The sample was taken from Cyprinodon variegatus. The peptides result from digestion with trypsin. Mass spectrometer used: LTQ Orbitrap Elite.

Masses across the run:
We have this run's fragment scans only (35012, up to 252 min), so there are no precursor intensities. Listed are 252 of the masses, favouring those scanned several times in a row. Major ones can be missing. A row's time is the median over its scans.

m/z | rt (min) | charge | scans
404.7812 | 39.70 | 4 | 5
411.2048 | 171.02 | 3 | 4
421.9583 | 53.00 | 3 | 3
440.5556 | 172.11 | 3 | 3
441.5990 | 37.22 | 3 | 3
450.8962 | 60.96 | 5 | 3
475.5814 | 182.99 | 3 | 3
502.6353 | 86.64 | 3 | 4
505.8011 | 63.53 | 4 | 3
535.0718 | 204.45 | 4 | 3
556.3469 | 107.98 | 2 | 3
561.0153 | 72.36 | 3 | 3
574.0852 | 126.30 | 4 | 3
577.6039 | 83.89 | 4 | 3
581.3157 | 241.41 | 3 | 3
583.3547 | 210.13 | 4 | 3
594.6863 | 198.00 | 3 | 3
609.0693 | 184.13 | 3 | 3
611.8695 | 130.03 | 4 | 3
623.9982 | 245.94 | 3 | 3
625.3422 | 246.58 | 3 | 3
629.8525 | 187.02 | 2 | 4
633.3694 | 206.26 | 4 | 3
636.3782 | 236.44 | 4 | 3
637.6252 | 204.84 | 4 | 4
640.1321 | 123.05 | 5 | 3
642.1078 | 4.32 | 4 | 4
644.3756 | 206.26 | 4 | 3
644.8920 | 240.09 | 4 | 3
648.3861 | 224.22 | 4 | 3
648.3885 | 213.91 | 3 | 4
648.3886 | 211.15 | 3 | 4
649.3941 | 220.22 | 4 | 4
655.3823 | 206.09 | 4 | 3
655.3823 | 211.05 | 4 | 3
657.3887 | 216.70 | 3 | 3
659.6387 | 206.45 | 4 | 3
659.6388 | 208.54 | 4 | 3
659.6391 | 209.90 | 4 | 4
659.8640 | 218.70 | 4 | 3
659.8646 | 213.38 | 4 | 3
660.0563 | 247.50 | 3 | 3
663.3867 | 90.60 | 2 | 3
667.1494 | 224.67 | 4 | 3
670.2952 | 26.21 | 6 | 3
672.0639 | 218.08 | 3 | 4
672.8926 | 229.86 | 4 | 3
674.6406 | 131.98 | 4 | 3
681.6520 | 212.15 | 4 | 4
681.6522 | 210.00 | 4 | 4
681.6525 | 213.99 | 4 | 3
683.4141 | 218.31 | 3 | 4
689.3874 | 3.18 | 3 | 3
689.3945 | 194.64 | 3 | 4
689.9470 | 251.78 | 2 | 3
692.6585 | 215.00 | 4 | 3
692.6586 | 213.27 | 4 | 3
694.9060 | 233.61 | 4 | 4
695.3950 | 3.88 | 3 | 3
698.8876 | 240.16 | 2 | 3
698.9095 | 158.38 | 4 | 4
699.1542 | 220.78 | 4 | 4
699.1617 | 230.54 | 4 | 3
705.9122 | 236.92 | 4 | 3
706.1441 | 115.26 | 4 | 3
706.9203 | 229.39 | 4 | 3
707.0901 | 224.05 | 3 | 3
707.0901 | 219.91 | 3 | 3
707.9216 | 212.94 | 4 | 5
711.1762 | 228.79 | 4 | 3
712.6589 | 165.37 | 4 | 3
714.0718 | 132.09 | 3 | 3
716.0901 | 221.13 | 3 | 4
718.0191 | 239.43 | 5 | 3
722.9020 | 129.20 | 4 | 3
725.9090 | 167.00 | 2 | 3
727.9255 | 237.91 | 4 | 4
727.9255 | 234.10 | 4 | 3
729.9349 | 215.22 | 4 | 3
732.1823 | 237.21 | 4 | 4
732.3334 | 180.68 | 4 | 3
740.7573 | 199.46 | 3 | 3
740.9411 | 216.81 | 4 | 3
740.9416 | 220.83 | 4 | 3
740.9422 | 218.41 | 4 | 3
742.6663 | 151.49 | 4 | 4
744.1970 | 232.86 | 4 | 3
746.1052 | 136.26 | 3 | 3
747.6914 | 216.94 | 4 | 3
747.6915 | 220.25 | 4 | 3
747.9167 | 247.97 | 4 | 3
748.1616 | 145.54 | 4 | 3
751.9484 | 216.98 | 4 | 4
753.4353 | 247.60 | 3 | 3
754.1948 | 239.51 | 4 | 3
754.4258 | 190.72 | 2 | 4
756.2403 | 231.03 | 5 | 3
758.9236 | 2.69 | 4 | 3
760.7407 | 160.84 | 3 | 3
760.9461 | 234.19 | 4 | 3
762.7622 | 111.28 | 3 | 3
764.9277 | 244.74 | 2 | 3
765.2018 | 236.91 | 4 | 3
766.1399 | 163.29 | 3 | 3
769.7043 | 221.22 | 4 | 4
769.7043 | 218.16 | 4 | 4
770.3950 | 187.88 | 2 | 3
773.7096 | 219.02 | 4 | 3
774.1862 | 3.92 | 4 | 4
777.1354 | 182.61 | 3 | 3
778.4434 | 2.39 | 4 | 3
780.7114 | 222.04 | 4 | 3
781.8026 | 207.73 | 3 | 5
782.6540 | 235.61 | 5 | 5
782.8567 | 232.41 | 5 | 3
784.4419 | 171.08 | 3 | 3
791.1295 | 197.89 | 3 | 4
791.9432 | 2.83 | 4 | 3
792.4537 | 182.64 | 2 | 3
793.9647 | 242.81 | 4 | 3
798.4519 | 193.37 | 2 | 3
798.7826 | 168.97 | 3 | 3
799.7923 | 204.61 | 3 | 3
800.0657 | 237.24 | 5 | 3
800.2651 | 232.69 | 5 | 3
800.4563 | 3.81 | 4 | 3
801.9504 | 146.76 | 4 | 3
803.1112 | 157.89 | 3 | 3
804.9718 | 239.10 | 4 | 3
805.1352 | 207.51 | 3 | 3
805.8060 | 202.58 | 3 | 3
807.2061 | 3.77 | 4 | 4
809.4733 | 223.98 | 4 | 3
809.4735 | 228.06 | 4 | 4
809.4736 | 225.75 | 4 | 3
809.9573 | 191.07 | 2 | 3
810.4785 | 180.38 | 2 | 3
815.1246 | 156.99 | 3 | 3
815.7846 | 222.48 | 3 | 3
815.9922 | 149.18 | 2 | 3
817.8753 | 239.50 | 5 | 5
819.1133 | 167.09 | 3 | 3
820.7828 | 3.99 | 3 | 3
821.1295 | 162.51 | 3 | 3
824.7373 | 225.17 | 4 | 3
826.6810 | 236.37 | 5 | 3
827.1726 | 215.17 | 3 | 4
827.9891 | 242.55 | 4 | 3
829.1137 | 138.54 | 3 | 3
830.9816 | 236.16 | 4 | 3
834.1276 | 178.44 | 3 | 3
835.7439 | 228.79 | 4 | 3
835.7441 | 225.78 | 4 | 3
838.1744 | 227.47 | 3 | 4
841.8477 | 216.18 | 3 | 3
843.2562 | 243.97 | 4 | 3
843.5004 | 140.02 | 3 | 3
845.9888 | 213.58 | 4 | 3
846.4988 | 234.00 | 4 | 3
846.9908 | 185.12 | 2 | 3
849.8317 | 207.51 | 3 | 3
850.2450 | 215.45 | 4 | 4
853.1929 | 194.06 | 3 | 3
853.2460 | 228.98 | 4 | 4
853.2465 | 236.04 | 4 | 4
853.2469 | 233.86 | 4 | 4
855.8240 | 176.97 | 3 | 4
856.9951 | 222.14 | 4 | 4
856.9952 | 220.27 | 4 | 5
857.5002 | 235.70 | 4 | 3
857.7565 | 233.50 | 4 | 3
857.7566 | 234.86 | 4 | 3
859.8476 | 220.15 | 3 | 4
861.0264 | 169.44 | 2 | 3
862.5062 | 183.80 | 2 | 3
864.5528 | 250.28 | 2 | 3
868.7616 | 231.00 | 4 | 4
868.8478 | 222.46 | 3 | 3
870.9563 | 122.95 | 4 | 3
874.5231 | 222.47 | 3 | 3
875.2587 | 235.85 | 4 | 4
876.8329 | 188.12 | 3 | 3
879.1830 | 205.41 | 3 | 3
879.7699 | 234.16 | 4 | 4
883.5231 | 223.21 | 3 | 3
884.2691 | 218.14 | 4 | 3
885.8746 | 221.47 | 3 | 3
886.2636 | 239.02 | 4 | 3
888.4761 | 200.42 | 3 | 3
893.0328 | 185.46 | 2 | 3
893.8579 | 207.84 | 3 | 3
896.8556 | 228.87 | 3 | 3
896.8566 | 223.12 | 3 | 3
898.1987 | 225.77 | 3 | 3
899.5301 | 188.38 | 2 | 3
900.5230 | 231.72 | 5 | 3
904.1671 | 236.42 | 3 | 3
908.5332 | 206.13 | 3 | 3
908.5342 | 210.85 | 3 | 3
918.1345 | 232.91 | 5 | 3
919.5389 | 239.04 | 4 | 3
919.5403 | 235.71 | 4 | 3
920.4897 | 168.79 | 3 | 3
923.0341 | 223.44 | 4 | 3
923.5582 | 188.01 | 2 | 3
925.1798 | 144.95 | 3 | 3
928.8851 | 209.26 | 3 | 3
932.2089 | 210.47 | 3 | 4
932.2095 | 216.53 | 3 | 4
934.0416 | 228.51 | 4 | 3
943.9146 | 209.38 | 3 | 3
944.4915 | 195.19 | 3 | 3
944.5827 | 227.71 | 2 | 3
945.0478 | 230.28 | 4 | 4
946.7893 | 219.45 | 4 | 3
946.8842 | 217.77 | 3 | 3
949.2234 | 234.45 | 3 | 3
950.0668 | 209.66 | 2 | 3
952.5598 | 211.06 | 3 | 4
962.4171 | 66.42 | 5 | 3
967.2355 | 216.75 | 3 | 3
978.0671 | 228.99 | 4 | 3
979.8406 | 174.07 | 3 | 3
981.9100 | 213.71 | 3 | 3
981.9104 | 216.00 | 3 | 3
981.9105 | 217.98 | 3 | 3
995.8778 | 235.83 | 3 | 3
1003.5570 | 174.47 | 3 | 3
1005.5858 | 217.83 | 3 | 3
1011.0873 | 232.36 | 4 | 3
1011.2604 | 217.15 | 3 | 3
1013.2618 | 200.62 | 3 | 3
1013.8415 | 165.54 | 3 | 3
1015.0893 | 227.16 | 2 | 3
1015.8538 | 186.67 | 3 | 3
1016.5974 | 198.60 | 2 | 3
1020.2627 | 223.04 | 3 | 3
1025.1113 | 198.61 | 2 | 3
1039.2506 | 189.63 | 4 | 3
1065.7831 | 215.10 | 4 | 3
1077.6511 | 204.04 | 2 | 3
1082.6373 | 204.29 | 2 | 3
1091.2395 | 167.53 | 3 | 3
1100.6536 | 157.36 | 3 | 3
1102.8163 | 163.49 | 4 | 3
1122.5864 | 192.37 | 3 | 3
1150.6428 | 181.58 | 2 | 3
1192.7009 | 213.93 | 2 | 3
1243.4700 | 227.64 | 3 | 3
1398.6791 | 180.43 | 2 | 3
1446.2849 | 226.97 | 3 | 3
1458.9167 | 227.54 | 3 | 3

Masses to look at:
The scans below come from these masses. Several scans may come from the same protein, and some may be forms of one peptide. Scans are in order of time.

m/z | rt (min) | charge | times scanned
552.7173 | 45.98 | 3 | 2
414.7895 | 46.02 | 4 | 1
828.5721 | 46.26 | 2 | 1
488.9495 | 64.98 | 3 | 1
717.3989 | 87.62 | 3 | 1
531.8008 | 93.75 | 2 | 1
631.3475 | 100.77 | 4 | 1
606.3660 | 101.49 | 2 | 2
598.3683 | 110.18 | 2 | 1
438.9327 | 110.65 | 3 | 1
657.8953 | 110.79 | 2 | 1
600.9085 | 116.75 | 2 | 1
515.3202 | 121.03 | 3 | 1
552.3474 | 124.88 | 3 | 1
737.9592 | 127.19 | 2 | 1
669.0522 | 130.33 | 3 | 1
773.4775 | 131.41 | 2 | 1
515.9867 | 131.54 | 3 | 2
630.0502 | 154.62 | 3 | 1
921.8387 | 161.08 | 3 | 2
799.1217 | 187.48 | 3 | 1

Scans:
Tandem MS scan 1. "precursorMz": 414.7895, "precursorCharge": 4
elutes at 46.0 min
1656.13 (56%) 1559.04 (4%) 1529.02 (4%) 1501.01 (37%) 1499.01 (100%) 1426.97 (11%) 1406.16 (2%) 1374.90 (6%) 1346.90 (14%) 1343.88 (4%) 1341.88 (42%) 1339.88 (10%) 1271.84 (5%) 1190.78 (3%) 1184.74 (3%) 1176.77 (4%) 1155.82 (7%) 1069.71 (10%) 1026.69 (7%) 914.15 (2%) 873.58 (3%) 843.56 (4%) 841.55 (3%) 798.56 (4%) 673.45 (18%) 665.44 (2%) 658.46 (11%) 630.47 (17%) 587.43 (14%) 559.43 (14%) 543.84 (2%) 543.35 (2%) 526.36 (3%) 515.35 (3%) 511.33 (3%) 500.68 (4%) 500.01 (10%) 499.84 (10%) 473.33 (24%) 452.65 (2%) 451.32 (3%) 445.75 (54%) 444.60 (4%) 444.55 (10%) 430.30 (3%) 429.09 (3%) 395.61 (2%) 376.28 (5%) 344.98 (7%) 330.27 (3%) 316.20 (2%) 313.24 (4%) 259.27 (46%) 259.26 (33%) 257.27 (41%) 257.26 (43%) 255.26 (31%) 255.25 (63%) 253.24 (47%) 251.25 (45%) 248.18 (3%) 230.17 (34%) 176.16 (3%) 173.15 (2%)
Best match: (tmt)-K(tmt)APAK(tmt)PK(tmt)
ID confidence: high
From: Ribosomal protein L4 (A0A3Q2DTL6)
Assigned peaks:
- intact tag, 230.17
- y1, 376.28
- y4++, 451.32
- y2, 473.33
- y5++, 499.84
- a1, 559.43
- b1, 587.43
- a2, 630.47
- b2, 658.46
- y6, 1069.71
- precursor, 1656.13

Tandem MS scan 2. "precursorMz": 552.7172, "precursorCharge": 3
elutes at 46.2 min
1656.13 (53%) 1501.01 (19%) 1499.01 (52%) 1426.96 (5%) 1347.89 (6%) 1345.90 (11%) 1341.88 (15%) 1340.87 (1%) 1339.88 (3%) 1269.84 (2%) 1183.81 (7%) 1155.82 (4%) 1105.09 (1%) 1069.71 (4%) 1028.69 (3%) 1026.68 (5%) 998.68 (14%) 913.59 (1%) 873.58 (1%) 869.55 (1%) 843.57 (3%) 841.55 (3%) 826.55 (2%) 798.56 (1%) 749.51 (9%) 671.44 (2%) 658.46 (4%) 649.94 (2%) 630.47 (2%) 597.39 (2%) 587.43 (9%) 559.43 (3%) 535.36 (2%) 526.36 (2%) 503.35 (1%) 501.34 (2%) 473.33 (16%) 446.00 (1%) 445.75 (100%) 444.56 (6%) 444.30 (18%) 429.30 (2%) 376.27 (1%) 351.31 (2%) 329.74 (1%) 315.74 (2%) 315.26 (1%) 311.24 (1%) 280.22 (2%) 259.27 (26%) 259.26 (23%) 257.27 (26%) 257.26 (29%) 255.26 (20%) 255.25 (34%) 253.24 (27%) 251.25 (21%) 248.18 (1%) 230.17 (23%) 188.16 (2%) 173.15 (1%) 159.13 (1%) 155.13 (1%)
The same neutral mass as scan 1, at another charge and at about the same time. Shared peaks include scan 1's b1, b2, y1, y2 and y6.
Best match: (tmt)-K(tmt)APAK(tmt)PK(tmt)
ID confidence: high
From: Ribosomal protein L4 (A0A3Q2DTL6)
Assigned peaks:
- intact tag, 230.17
- b2++, 329.74
- y1, 376.27
- y2, 473.33
- y6++, 535.36
- a1, 559.43
- b1, 587.43
- a2, 630.47
- b2, 658.46
- a4, 798.56
- b4, 826.55
- y5, 998.68
- y6, 1069.71
- a5, 1155.82
- b5, 1183.81
- precursor, 1656.13

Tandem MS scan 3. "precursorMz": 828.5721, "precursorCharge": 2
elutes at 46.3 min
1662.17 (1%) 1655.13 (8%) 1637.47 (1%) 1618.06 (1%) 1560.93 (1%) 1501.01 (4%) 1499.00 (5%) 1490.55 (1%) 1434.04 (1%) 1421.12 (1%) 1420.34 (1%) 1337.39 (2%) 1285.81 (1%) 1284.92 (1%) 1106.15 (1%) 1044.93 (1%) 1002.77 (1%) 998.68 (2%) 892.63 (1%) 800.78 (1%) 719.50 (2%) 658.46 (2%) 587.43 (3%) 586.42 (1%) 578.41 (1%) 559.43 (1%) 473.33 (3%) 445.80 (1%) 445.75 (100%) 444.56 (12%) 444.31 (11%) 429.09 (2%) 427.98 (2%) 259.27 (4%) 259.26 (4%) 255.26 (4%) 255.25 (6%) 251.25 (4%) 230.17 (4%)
Same neutral mass as scan 2, at another charge and at about the same time. Shared peaks include that scan's b1, b2, y2 and y5.
Best match: (tmt)-K(tmt)APAK(tmt)PK(tmt)
ID confidence: moderate
From: Ribosomal protein L4 (A0A3Q2DTL6), if the peptide is right
Assigned peaks:
- intact tag, 230.17
- y2, 473.33
- a1, 559.43
- b1, 587.43
- b2, 658.46
- y5, 998.68

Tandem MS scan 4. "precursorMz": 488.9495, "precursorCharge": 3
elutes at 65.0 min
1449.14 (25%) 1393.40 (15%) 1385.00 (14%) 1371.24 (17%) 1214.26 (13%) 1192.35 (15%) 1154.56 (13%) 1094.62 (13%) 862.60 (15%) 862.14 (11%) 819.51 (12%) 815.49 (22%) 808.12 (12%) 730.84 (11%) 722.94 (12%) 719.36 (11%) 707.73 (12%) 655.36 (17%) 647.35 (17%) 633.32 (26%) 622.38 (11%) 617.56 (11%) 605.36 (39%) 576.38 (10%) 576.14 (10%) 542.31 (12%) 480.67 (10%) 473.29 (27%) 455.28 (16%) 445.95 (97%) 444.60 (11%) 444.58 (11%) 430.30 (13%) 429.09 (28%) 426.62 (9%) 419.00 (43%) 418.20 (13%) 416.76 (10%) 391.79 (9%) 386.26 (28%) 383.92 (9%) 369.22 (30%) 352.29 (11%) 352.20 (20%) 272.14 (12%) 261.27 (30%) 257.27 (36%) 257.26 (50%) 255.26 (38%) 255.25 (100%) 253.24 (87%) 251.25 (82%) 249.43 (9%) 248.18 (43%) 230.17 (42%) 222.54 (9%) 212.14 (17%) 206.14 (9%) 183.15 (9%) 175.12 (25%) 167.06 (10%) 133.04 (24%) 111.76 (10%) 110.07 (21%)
Best match: (tmt)-GVSC(cam)PLPRPPR
ID confidence: high
From: Beta-2-glycoprotein 1 (A0A3Q2CTC2)
Assigned peaks:
- imm(C(cam)), 133.04
- y1, 175.12
- intact tag, 230.17
- y3-NH3, 352.20
- y3, 369.22
- b2, 386.26
- y7++, 416.76
- b3-H2O, 455.28
- b3, 473.29
- y5-NH3, 605.36
- y5, 622.38
- b4, 633.32
- y7-NH3, 815.49

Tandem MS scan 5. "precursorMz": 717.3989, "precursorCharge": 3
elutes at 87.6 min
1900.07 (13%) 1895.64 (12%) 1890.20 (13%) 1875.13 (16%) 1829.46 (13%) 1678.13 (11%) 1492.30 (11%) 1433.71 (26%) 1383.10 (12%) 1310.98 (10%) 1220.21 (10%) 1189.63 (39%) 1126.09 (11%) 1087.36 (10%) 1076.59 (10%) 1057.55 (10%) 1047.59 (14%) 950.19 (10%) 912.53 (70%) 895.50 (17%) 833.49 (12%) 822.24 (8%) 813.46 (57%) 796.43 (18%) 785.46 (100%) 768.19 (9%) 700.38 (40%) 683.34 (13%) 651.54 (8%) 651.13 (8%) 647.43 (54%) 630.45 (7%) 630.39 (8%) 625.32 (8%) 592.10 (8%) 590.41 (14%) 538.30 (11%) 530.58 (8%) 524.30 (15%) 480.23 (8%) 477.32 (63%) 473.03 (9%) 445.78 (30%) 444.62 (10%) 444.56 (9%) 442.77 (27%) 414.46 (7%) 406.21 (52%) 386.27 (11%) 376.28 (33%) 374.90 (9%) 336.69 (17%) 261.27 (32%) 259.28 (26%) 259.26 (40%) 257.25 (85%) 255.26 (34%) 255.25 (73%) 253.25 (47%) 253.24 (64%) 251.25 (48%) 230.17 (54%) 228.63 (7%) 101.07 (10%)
Best match: (tmt)-RGPC(cam)IVYNQDAGLTK(tmt)
ID confidence: very high
From: Ribosomal protein L4 (A0A3Q2DTL6)
Assigned peaks:
- imm(Q), 101.07
- intact tag, 230.17
- y1, 376.28
- b1, 386.27
- y2, 477.32
- b7++, 538.30
- y3, 590.41
- y4, 647.43
- b4-NH3, 683.34
- b4, 700.38
- a5, 785.46
- b5-NH3, 796.43
- b5, 813.46
- y6, 833.49
- b6-NH3, 895.50
- b6, 912.53
- b8, 1189.63

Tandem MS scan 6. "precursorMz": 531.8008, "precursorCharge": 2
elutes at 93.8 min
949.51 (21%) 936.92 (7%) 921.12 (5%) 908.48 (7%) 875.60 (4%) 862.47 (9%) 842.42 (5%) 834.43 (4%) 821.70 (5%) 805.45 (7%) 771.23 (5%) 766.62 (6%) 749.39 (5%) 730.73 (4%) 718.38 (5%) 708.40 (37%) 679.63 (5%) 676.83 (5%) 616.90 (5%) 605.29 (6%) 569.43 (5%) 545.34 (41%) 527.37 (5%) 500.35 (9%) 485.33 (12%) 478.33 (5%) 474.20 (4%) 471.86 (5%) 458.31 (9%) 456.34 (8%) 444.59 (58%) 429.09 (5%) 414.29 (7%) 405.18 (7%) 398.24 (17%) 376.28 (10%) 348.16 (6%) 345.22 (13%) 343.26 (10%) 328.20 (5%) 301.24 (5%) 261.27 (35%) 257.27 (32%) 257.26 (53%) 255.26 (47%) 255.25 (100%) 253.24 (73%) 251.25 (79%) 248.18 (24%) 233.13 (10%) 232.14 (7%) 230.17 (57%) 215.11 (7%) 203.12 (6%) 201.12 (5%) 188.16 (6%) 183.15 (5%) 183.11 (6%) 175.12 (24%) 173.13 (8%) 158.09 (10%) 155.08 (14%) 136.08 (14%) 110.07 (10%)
Best match: LSGPYSIIGR
ID confidence: very high
From: Superoxide dismutase [Cu-Zn] (A0A3Q2EED7)
Assigned peaks:
- imm(Y), 136.08
- y1-NH3, 158.09
- a2, 173.13
- y1, 175.12
- b2-H2O, 183.11
- b2, 201.12
- y2-NH3, 215.11
- y2, 232.14
- y3-NH3, 328.20
- y3, 345.22
- int. PYS, 348.16
- int. SGPY, 405.18
- y4, 458.31
- y5, 545.34
- b6, 605.29
- y6, 708.40
- b7, 718.38
- y7, 805.45
- y8, 862.47
- y9, 949.51

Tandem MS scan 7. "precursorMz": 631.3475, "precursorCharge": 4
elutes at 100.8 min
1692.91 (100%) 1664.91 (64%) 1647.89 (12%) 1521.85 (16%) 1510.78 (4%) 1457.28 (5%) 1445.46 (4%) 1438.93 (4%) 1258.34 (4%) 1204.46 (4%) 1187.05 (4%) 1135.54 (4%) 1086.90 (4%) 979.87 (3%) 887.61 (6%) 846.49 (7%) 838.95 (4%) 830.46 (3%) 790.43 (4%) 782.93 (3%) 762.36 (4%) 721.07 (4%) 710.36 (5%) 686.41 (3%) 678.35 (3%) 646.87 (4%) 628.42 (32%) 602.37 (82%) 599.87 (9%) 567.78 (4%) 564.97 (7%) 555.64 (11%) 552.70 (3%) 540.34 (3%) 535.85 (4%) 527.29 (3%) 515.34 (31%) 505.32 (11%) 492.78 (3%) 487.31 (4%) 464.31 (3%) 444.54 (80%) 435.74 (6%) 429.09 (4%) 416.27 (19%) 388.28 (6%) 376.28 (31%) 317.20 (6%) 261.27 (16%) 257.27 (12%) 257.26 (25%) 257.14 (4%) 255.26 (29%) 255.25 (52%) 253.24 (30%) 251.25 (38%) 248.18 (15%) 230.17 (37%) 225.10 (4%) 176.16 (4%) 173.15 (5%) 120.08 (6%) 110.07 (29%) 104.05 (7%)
Best match: (tmt)-SVVLMSHLGRPDGNPMPEK(tmt)
ID confidence: very high
From: Phosphoglycerate kinase (A0A3Q2CFU7)
Assigned peaks:
- imm(M), 104.05
- imm(H), 110.07
- int. SH, 225.10
- intact tag, 230.17
- b1, 317.20
- y1, 376.28
- a2, 388.28
- b2, 416.27
- y2-H2O, 487.31
- y2, 505.32
- b3, 515.34
- b14+++, 564.97
- y3, 602.37
- b4, 628.42
- b10-NH3++, 646.87
- y5, 830.46
- y13++, 838.95
- b6, 846.49
- b12, 1521.85
- a14, 1664.91
- b14, 1692.91

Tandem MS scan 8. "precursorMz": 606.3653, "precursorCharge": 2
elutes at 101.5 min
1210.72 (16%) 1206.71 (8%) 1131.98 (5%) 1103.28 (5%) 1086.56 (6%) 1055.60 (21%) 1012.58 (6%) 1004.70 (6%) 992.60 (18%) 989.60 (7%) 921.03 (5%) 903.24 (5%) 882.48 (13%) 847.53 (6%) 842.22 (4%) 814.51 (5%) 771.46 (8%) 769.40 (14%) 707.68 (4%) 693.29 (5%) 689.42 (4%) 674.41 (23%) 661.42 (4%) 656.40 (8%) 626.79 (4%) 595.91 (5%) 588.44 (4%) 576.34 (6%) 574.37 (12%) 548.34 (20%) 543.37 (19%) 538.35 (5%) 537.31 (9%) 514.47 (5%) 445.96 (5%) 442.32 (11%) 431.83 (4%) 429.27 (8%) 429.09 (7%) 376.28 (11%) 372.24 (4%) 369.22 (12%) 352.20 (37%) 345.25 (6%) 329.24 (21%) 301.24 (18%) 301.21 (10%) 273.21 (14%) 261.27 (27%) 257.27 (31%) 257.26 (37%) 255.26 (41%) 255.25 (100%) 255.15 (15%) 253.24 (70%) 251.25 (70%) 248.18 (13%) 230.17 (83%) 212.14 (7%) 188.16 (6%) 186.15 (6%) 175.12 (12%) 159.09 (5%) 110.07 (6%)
Best match: (tmt)-AAGFLM(ox)K(tmt)
ID confidence: high
From: Phosphoglycerate kinase (A0A3Q2CFU7)
Assigned peaks:
- intact tag, 230.17
- a1, 273.21
- b1, 301.21
- b2, 372.24
- y1, 376.28
- b3, 429.27
- a4, 548.34
- precursor-CH4SO++, 574.37
- b4, 576.34
- a5, 661.42
- b5, 689.42
- y6-CH4SO, 847.53
Probable co-eluting peptide: (tmt)-VITMPAPPR (2+), giving y1 175.12, y3 369.22, b2 442.32, y5 537.31, b3 543.37, b4 674.41, y7 769.40, b5 771.46, y8 882.48

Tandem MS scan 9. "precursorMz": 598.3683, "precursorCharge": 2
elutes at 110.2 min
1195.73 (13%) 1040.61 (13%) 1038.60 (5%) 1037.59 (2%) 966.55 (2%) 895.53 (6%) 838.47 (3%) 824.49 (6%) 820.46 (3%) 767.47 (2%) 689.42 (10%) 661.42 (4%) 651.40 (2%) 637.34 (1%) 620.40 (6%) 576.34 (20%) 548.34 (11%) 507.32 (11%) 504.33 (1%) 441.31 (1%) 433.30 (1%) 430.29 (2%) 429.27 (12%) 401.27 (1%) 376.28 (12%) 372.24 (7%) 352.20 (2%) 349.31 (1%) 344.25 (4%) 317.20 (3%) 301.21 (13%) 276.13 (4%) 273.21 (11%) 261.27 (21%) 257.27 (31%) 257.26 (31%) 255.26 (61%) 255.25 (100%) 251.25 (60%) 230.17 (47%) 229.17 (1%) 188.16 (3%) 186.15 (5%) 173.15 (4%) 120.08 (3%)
Compared with scan 8, this peptide measures about 15.99 Da lighter. The peaks in common include that scan's b1, b2, b3, b4, b5 and y1.
Best match: (tmt)-AAGFLMK(tmt)
ID confidence: very high
From: Phosphoglycerate kinase (A0A3Q2CFU7)
Assigned peaks:
- imm(F), 120.08
- intact tag, 230.17
- a1, 273.21
- int. AGF, 276.13
- b1, 301.21
- a2, 344.25
- b2, 372.24
- y1, 376.28
- a3, 401.27
- b3, 429.27
- y2, 507.32
- a4, 548.34
- b4, 576.34
- y3, 620.40
- a5, 661.42
- b5, 689.42
- y4, 767.47
- b6, 820.46
- y5, 824.49
- y6, 895.53
- precursor, 1195.73

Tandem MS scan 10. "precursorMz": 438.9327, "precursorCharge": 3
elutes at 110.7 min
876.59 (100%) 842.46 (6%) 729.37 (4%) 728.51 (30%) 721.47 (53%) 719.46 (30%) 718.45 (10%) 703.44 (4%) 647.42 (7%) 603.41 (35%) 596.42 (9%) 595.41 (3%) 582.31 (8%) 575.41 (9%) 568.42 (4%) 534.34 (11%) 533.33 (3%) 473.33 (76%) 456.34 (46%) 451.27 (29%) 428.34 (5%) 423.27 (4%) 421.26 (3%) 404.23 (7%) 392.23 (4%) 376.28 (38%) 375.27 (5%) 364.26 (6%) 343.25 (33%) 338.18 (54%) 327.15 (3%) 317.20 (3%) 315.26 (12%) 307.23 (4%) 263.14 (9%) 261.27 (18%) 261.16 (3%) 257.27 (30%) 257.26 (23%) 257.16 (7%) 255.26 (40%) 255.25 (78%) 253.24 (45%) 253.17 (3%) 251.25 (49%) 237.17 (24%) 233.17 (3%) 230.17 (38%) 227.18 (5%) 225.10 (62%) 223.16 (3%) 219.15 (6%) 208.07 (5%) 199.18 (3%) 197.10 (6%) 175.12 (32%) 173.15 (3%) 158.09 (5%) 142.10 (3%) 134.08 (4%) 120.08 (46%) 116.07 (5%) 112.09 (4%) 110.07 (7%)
Best match: SHILMFLPK(tmt)
ID confidence: very high
From: Protein disulfide-isomerase (A0A3Q2CL87)
Assigned peaks:
- imm(H), 110.07
- imm(F), 120.08
- a2, 197.10
- b2, 225.10
- intact tag, 230.17
- y2++, 237.17
- b3, 338.18
- y1, 376.28
- a4, 423.27
- b4, 451.27
- y2, 473.33
- b5, 582.31
- b6, 729.37
- b7, 842.46

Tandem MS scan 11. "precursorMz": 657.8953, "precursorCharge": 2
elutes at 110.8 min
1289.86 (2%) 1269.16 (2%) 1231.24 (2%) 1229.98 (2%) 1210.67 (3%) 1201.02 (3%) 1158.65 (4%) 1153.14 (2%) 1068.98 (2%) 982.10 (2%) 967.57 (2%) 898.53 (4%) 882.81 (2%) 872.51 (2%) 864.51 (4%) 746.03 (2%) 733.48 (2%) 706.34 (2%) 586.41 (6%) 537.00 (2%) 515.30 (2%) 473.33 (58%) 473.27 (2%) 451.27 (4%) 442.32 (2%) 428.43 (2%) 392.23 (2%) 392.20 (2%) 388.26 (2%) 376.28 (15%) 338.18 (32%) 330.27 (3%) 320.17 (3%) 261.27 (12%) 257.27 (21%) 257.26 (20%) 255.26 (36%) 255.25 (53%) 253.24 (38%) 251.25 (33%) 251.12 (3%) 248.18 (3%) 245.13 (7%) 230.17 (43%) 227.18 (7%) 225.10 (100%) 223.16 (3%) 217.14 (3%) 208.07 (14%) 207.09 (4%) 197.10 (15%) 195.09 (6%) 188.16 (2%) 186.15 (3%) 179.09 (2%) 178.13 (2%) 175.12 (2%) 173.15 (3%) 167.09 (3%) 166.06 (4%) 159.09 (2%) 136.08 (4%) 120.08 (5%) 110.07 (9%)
Same neutral mass as scan 10, at another charge and at about the same time. Shared peaks include scan 10's b2, b3, b4, y1 and y2.
Best match: SHILMFLPK(tmt)
ID confidence: very high
From: Protein disulfide-isomerase (A0A3Q2CL87)
Assigned peaks:
- imm(H), 110.07
- imm(F), 120.08
- a2, 197.10
- b2-H2O, 207.09
- b2, 225.10
- intact tag, 230.17
- b3-H2O, 320.17
- b3, 338.18
- y1, 376.28
- int. LMF, 392.20
- b4, 451.27
- y2, 473.33
- y3, 586.41
- y4, 733.48
- y5, 864.51

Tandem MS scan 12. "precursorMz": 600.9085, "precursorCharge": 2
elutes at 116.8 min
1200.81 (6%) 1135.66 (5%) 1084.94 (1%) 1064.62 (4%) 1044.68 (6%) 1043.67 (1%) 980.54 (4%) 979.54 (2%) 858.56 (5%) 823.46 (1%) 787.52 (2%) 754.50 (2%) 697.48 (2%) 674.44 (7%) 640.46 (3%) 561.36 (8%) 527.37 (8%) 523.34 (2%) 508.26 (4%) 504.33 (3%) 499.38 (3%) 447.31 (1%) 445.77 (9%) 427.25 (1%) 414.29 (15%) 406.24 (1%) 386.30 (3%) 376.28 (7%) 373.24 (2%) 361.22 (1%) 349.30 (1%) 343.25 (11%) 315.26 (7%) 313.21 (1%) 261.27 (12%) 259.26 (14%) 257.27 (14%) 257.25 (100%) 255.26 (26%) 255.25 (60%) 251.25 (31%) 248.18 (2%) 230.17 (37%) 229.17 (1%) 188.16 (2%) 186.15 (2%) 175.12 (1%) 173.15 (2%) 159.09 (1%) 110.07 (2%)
Best match: (tmt)-LAILGGAK(tmt)
ID confidence: very high
From: Phosphoglycerate kinase (A0A3Q2CFU7)
Assigned peaks:
- intact tag, 230.17
- a1, 315.26
- b1, 343.25
- y1, 376.28
- a2, 386.30
- b2, 414.29
- y2, 447.31
- a3, 499.38
- y3, 504.33
- b3, 527.37
- y4, 561.36
- b4, 640.46
- y5, 674.44
- b5, 697.48
- b6, 754.50
- y6, 787.52
- y7, 858.56
- precursor, 1200.81

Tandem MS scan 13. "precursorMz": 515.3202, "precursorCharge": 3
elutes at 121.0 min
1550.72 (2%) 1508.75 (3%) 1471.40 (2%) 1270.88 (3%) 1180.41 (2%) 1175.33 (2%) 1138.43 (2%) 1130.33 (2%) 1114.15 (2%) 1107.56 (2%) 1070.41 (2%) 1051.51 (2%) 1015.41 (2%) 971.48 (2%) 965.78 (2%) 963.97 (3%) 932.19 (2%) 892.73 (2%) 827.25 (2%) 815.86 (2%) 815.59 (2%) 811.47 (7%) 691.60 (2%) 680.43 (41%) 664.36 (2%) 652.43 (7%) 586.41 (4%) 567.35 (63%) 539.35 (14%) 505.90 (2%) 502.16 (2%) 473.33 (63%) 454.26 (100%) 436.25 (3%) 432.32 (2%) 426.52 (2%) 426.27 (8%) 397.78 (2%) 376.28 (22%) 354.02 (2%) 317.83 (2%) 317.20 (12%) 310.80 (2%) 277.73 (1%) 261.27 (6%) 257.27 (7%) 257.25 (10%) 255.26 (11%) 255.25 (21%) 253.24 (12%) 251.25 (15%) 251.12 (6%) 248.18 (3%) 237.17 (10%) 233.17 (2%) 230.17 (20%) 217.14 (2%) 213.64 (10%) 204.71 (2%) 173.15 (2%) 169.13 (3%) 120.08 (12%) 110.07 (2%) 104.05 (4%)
Against scan 10, the neutral mass is about 229.16 Da heavier. Recurring here: that scan's y1, y2 and y2++. Shifted by that mass: scan 10's b2 to 454.26, b3 to 567.35, b4 to 680.43, b5 to 811.47.
Best match: (tmt)-SHILMFLPK(tmt)
ID confidence: very high
From: Protein disulfide-isomerase (A0A3Q2CL87)
Assigned peaks:
- imm(M), 104.05
- imm(H), 110.07
- imm(F), 120.08
- intact tag, 230.17
- y2++, 237.17
- b1, 317.20
- y1, 376.28
- a2, 426.27
- b2-H2O, 436.25
- b2, 454.26
- y2, 473.33
- a3, 539.35
- b3, 567.35
- y3, 586.41
- a4, 652.43
- b4, 680.43
- b5, 811.47

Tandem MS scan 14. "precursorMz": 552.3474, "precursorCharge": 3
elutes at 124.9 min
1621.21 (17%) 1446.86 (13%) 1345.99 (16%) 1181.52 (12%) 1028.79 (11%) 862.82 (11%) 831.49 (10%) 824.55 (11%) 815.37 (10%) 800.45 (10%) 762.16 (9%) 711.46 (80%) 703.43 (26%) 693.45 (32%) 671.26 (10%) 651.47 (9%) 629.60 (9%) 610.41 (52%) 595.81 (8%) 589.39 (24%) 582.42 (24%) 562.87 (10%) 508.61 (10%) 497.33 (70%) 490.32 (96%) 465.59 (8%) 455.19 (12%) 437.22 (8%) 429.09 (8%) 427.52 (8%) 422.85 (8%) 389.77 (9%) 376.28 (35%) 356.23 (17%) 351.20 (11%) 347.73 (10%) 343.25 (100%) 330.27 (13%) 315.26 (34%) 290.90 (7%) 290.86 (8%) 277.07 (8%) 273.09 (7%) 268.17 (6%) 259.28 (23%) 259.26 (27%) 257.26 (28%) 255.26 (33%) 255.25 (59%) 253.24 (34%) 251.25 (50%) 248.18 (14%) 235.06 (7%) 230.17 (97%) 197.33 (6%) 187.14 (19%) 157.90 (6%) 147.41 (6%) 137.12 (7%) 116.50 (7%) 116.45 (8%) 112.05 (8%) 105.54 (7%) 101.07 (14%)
Best match: (tmt)-IPGITLQNVNK(tmt)
ID confidence: very high
From: Ribosomal protein L4 (A0A3Q2DTL6)
Assigned peaks:
- imm(Q), 101.07
- intact tag, 230.17
- int. PGI, 268.17
- a1, 315.26
- b1, 343.25
- y1, 376.28
- y2, 490.32
- b3, 497.33
- a4, 582.42
- y3, 589.39
- b4, 610.41
- b5-H2O, 693.45
- y4, 703.43
- b5, 711.46
- b6, 824.55
- y5, 831.49

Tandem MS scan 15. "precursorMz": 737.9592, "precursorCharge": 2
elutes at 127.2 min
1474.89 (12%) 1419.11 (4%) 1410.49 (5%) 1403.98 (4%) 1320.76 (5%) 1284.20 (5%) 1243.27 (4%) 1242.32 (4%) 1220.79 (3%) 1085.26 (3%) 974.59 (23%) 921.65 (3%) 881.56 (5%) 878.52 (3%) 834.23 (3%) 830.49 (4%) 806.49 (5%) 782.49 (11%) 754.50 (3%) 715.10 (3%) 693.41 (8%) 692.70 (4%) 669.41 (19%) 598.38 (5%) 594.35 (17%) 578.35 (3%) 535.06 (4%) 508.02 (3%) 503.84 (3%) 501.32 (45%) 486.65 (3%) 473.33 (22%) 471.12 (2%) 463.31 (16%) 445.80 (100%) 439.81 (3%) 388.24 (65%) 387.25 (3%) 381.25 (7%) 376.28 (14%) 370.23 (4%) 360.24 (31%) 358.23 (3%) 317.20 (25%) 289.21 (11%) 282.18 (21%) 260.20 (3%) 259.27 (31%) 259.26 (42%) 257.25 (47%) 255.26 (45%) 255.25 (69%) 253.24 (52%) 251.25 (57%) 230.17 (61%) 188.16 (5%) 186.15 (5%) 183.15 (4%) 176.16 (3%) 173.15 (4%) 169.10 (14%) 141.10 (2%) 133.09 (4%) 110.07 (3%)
Best match: (tmt)-SALPALVMSK(tmt)
ID confidence: very high
From: Ribosomal protein L4 (A0A3Q2DTL6)
Assigned peaks:
- intact tag, 230.17
- int. ALP, 282.18
- a1, 289.21
- b1, 317.20
- a2, 360.24
- b2-H2O, 370.23
- y1, 376.28
- int. PALV, 381.25
- b2, 388.24
- y2, 463.31
- a3, 473.33
- b3, 501.32
- y3, 594.35
- b4, 598.38
- b5, 669.41
- y4, 693.41
- a6, 754.50
- b6, 782.49
- y5, 806.49
- b7, 881.56
- y7, 974.59
- precursor, 1474.89

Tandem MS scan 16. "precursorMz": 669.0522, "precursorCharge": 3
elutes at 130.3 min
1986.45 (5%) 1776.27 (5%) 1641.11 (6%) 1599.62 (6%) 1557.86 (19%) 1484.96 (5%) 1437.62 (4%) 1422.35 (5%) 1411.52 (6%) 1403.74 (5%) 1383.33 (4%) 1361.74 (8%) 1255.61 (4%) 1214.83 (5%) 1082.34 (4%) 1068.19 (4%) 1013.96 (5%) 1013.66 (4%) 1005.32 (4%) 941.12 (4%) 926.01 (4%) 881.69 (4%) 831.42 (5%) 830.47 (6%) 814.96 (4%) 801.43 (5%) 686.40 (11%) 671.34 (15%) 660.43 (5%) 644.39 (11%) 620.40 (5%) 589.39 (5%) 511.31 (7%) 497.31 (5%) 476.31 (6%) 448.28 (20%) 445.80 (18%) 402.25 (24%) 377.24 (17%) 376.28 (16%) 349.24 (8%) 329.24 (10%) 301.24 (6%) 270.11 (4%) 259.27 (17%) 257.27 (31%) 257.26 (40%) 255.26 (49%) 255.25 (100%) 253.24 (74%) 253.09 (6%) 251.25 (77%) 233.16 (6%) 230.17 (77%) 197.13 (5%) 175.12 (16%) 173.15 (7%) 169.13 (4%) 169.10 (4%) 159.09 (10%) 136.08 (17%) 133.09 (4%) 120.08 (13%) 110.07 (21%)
Best match: (tmt)-FAPVWFK(tmt)PGDVQR
ID confidence: very high
From: Peptidase M20 domain containing 1, tandem duplicate 2 (A0A3Q2GB45)
Assigned peaks:
- imm(F), 120.08
- imm(W), 159.09
- y1, 175.12
- intact tag, 230.17
- a1, 349.24
- b1, 377.24
- y3, 402.25
- b2, 448.28
- b4, 644.39
- y6, 671.34
- y12++, 814.96
- b5, 830.47
- y9, 1361.74
- y11, 1557.86

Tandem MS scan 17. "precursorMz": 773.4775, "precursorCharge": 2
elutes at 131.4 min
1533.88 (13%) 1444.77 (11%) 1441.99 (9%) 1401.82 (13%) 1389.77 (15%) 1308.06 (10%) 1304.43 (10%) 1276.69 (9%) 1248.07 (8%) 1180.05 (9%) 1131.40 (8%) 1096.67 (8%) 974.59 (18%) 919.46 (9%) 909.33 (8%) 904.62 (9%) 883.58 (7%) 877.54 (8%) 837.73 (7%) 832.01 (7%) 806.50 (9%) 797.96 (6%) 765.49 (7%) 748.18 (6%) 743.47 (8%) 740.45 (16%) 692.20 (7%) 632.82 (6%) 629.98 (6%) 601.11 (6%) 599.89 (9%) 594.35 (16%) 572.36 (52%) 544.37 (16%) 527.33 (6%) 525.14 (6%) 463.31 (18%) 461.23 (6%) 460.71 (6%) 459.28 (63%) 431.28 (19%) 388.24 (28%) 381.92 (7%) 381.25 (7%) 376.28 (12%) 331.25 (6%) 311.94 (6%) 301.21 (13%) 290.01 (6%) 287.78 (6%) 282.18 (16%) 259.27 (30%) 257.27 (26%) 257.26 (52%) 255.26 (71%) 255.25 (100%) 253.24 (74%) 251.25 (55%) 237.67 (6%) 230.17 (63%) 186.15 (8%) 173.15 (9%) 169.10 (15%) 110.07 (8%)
Against scan 15, this peptide measures about 71.04 Da heavier. The peaks in common include that scan's y1, y2, y3, y5 and y7. Moved by the same mass: that scan's b1 to 388.24 (b2 here), b2 to 459.28 (b3 here), b3 to 572.36 (b4 here), b5 to 740.45 (b6 here).
Best match: (tmt)-ASALPALVMSK(tmt)
ID confidence: very high
From: Ribosomal protein L4 (A0A3Q2DTL6)
Assigned peaks:
- intact tag, 230.17
- int. ALP, 282.18
- b1, 301.21
- y1, 376.28
- int. PALV, 381.25
- b2, 388.24
- a3, 431.28
- b3, 459.28
- y2, 463.31
- a4, 544.37
- b4, 572.36
- y3, 594.35
- b6, 740.45
- y5, 806.50
- y6, 877.54
- y7, 974.59

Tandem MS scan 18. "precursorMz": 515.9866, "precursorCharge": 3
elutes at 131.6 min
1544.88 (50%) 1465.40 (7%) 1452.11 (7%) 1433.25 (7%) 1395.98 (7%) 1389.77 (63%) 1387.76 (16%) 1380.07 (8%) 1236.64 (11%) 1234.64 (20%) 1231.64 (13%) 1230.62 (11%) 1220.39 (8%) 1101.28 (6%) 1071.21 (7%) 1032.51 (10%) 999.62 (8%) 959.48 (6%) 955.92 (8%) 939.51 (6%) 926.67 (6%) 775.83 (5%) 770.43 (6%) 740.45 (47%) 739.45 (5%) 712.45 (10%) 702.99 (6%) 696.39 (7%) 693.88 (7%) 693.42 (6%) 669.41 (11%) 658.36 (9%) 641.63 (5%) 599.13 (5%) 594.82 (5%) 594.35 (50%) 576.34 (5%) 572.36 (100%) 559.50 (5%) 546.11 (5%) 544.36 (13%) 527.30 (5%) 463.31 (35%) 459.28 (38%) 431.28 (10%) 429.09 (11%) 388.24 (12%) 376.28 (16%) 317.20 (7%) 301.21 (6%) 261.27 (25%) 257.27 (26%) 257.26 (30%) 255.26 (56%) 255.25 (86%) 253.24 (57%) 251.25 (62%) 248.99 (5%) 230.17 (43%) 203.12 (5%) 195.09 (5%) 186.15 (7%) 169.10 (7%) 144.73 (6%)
The same neutral mass as scan 17, at another charge and at about the same time. Recurring here: that scan's b1, b2, b3, b4, b6, y1, y2 and y3.
Best match: (tmt)-ASALPALVMSK(tmt)
ID confidence: very high
From: Ribosomal protein L4 (A0A3Q2DTL6)
Assigned peaks:
- intact tag, 230.17
- b1, 301.21
- y1, 376.28
- b2, 388.24
- a3, 431.28
- b3, 459.28
- y2, 463.31
- a4, 544.36
- b4, 572.36
- y3-H2O, 576.34
- y3, 594.35
- b5, 669.41
- y4, 693.42
- a6, 712.45
- b6, 740.45

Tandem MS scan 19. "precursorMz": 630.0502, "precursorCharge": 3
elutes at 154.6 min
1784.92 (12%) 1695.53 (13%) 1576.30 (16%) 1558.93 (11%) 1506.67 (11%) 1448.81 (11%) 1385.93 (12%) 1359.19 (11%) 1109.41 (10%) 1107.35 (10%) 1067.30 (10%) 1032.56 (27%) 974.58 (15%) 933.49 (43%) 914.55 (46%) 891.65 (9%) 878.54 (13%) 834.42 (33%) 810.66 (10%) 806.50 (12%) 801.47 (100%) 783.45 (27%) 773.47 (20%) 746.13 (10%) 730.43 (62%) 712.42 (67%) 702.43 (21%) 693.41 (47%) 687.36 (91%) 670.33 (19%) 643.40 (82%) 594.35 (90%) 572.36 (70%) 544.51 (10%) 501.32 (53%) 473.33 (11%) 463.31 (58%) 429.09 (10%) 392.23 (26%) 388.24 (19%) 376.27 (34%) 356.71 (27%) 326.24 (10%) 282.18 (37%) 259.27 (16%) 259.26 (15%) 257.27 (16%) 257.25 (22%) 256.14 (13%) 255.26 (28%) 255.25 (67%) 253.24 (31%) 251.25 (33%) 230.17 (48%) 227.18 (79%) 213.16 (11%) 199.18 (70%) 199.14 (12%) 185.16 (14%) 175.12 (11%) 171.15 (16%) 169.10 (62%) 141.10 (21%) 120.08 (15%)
Against scan 17, the neutral mass is about 342.19 Da heavier. The peaks in common include that scan's y1, y2, y3 and y5. Moved by the same mass: that scan's b1 to 643.40 (b5 here), b2 to 730.43 (b6 here), b3 to 801.47 (b7 here), b4 to 914.55 (b8 here).
Best match: (tmt)-SALAASALPALVMSK(tmt)
ID confidence: very high
From: Ribosomal protein L4 (A0A3Q2DTL6)
Assigned peaks:
- int. PA-CO, 141.10
- int. PA, 169.10
- int. LV-CO, 185.16
- int. LV, 213.16
- intact tag, 230.17
- int. ALP, 282.18
- y1, 376.27
- b2, 388.24
- y2, 463.31
- a3, 473.33
- b3, 501.32
- b4, 572.36
- y3, 594.35
- b5, 643.40
- y4, 693.41
- a6, 702.43
- b6-H2O, 712.42
- b6, 730.43
- a7, 773.47
- b7-H2O, 783.45
- b7, 801.47
- y5, 806.50
- b8, 914.55

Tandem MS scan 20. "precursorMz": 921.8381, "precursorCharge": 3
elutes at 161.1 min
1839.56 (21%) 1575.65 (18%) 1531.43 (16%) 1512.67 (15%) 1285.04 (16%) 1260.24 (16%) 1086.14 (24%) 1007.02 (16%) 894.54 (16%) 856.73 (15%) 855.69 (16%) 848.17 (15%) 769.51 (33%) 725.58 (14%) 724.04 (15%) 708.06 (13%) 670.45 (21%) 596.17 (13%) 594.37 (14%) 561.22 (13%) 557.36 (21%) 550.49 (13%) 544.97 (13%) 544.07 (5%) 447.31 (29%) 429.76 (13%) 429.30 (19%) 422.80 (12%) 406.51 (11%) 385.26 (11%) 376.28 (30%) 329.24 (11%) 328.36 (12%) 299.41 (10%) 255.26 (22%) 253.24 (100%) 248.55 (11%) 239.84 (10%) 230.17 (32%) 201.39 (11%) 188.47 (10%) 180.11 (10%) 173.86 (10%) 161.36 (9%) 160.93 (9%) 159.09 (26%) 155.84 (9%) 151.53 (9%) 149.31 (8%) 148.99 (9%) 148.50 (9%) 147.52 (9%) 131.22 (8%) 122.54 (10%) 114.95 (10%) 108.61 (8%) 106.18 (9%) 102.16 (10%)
Best match: AK(tmt)QIVWNGPVGVFEWDNFAK(tmt)
ID confidence: high
From: Phosphoglycerate kinase (A0A3Q2CFU7)
Assigned peaks:
- imm(W), 159.09
- intact tag, 230.17
- y1, 376.28
- b5++, 385.26
- b2, 429.30
- y2, 447.31
- b3, 557.36
- b4, 670.45
- b5, 769.51

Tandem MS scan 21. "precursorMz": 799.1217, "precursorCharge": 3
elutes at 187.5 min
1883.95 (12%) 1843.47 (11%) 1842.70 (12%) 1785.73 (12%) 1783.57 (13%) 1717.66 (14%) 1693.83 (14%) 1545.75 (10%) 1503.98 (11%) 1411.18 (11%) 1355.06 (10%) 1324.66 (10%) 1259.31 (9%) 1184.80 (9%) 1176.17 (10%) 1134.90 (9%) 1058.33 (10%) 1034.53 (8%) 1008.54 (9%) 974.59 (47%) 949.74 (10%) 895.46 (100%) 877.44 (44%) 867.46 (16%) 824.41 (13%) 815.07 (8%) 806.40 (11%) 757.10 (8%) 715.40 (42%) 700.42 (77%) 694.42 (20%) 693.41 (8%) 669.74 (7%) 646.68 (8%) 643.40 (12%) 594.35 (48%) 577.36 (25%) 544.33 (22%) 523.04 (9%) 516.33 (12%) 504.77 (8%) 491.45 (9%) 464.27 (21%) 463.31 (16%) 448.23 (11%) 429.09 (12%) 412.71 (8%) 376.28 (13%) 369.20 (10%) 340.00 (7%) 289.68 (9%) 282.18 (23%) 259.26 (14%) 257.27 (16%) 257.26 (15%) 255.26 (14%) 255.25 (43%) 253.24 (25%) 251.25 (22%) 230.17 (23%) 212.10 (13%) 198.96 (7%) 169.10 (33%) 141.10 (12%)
Compared with scan 19, the neutral mass is about 507.21 Da heavier. Shared peaks include scan 19's y1, y2, y3 and y4. Moved by the same mass: that scan's b2 to 895.46 (b6 here), b3 to 1008.54 (b7 here).
Best match: (tmt)-YAIC(cam)SALAASALPALVMSK(tmt)
ID confidence: very high
From: Ribosomal protein L4 (A0A3Q2DTL6)
Assigned peaks:
- intact tag, 230.17
- int. ALP, 282.18
- y1, 376.28
- y2, 463.31
- b2, 464.27
- b3, 577.36
- y3, 594.35
- y4, 693.41
- y12++, 694.42
- b5-H2O, 806.40
- b5, 824.41
- a6, 867.46
- b6-H2O, 877.44
- b6, 895.46
- y7, 974.59
- b7, 1008.54

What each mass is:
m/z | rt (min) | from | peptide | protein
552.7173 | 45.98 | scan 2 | (tmt)-K(tmt)APAK(tmt)PK(tmt) | Ribosomal protein L4 (A0A3Q2DTL6)
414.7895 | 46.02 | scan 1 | (tmt)-K(tmt)APAK(tmt)PK(tmt) | Ribosomal protein L4 (A0A3Q2DTL6)
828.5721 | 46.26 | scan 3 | (tmt)-K(tmt)APAK(tmt)PK(tmt) (uncertain) | Ribosomal protein L4 (A0A3Q2DTL6), if the peptide is right
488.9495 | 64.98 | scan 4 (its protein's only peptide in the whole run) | (tmt)-GVSC(cam)PLPRPPR | Beta-2-glycoprotein 1 (A0A3Q2CTC2) (rests on one peptide)
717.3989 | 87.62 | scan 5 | (tmt)-RGPC(cam)IVYNQDAGLTK(tmt) | Ribosomal protein L4 (A0A3Q2DTL6)
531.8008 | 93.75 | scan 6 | LSGPYSIIGR | Superoxide dismutase [Cu-Zn] (A0A3Q2EED7)
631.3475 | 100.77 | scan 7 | (tmt)-SVVLMSHLGRPDGNPMPEK(tmt) | Phosphoglycerate kinase (A0A3Q2CFU7)
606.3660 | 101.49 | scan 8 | (tmt)-AAGFLM(ox)K(tmt) | Phosphoglycerate kinase (A0A3Q2CFU7)
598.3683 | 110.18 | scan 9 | (tmt)-AAGFLMK(tmt) | Phosphoglycerate kinase (A0A3Q2CFU7)
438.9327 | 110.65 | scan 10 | SHILMFLPK(tmt) | Protein disulfide-isomerase (A0A3Q2CL87)
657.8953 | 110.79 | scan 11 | SHILMFLPK(tmt) | Protein disulfide-isomerase (A0A3Q2CL87)
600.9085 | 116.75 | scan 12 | (tmt)-LAILGGAK(tmt) | Phosphoglycerate kinase (A0A3Q2CFU7)
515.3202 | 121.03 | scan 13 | (tmt)-SHILMFLPK(tmt) | Protein disulfide-isomerase (A0A3Q2CL87)
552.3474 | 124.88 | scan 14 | (tmt)-IPGITLQNVNK(tmt) | Ribosomal protein L4 (A0A3Q2DTL6)
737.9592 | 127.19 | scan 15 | (tmt)-SALPALVMSK(tmt) | Ribosomal protein L4 (A0A3Q2DTL6)
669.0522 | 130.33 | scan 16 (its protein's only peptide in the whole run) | (tmt)-FAPVWFK(tmt)PGDVQR | Peptidase M20 domain containing 1, tandem duplicate 2 (A0A3Q2GB45) (rests on one peptide)
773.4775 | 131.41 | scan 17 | (tmt)-ASALPALVMSK(tmt) | Ribosomal protein L4 (A0A3Q2DTL6)
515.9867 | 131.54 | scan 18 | (tmt)-ASALPALVMSK(tmt) | Ribosomal protein L4 (A0A3Q2DTL6)
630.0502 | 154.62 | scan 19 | (tmt)-SALAASALPALVMSK(tmt) | Ribosomal protein L4 (A0A3Q2DTL6)
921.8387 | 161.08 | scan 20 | AK(tmt)QIVWNGPVGVFEWDNFAK(tmt) | Phosphoglycerate kinase (A0A3Q2CFU7)
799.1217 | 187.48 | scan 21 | (tmt)-YAIC(cam)SALAASALPALVMSK(tmt) | Ribosomal protein L4 (A0A3Q2DTL6)

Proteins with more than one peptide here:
- Scans 1, 2, 5, 14, 15, 17, 18, 19 and 21: 7 peptides of Ribosomal protein L4 (A0A3Q2DTL6). These scans cover residues 122-140, 205-219, 224-234 and 361-367 of its 368 residues. Scan 3 may belong here too.
- Scans 7, 8, 9, 12 and 20: 4 peptides of Phosphoglycerate kinase (A0A3Q2CFU7). These scans cover residues 57-75, 185-191, 209-216 and 331-350 of its 417 residues.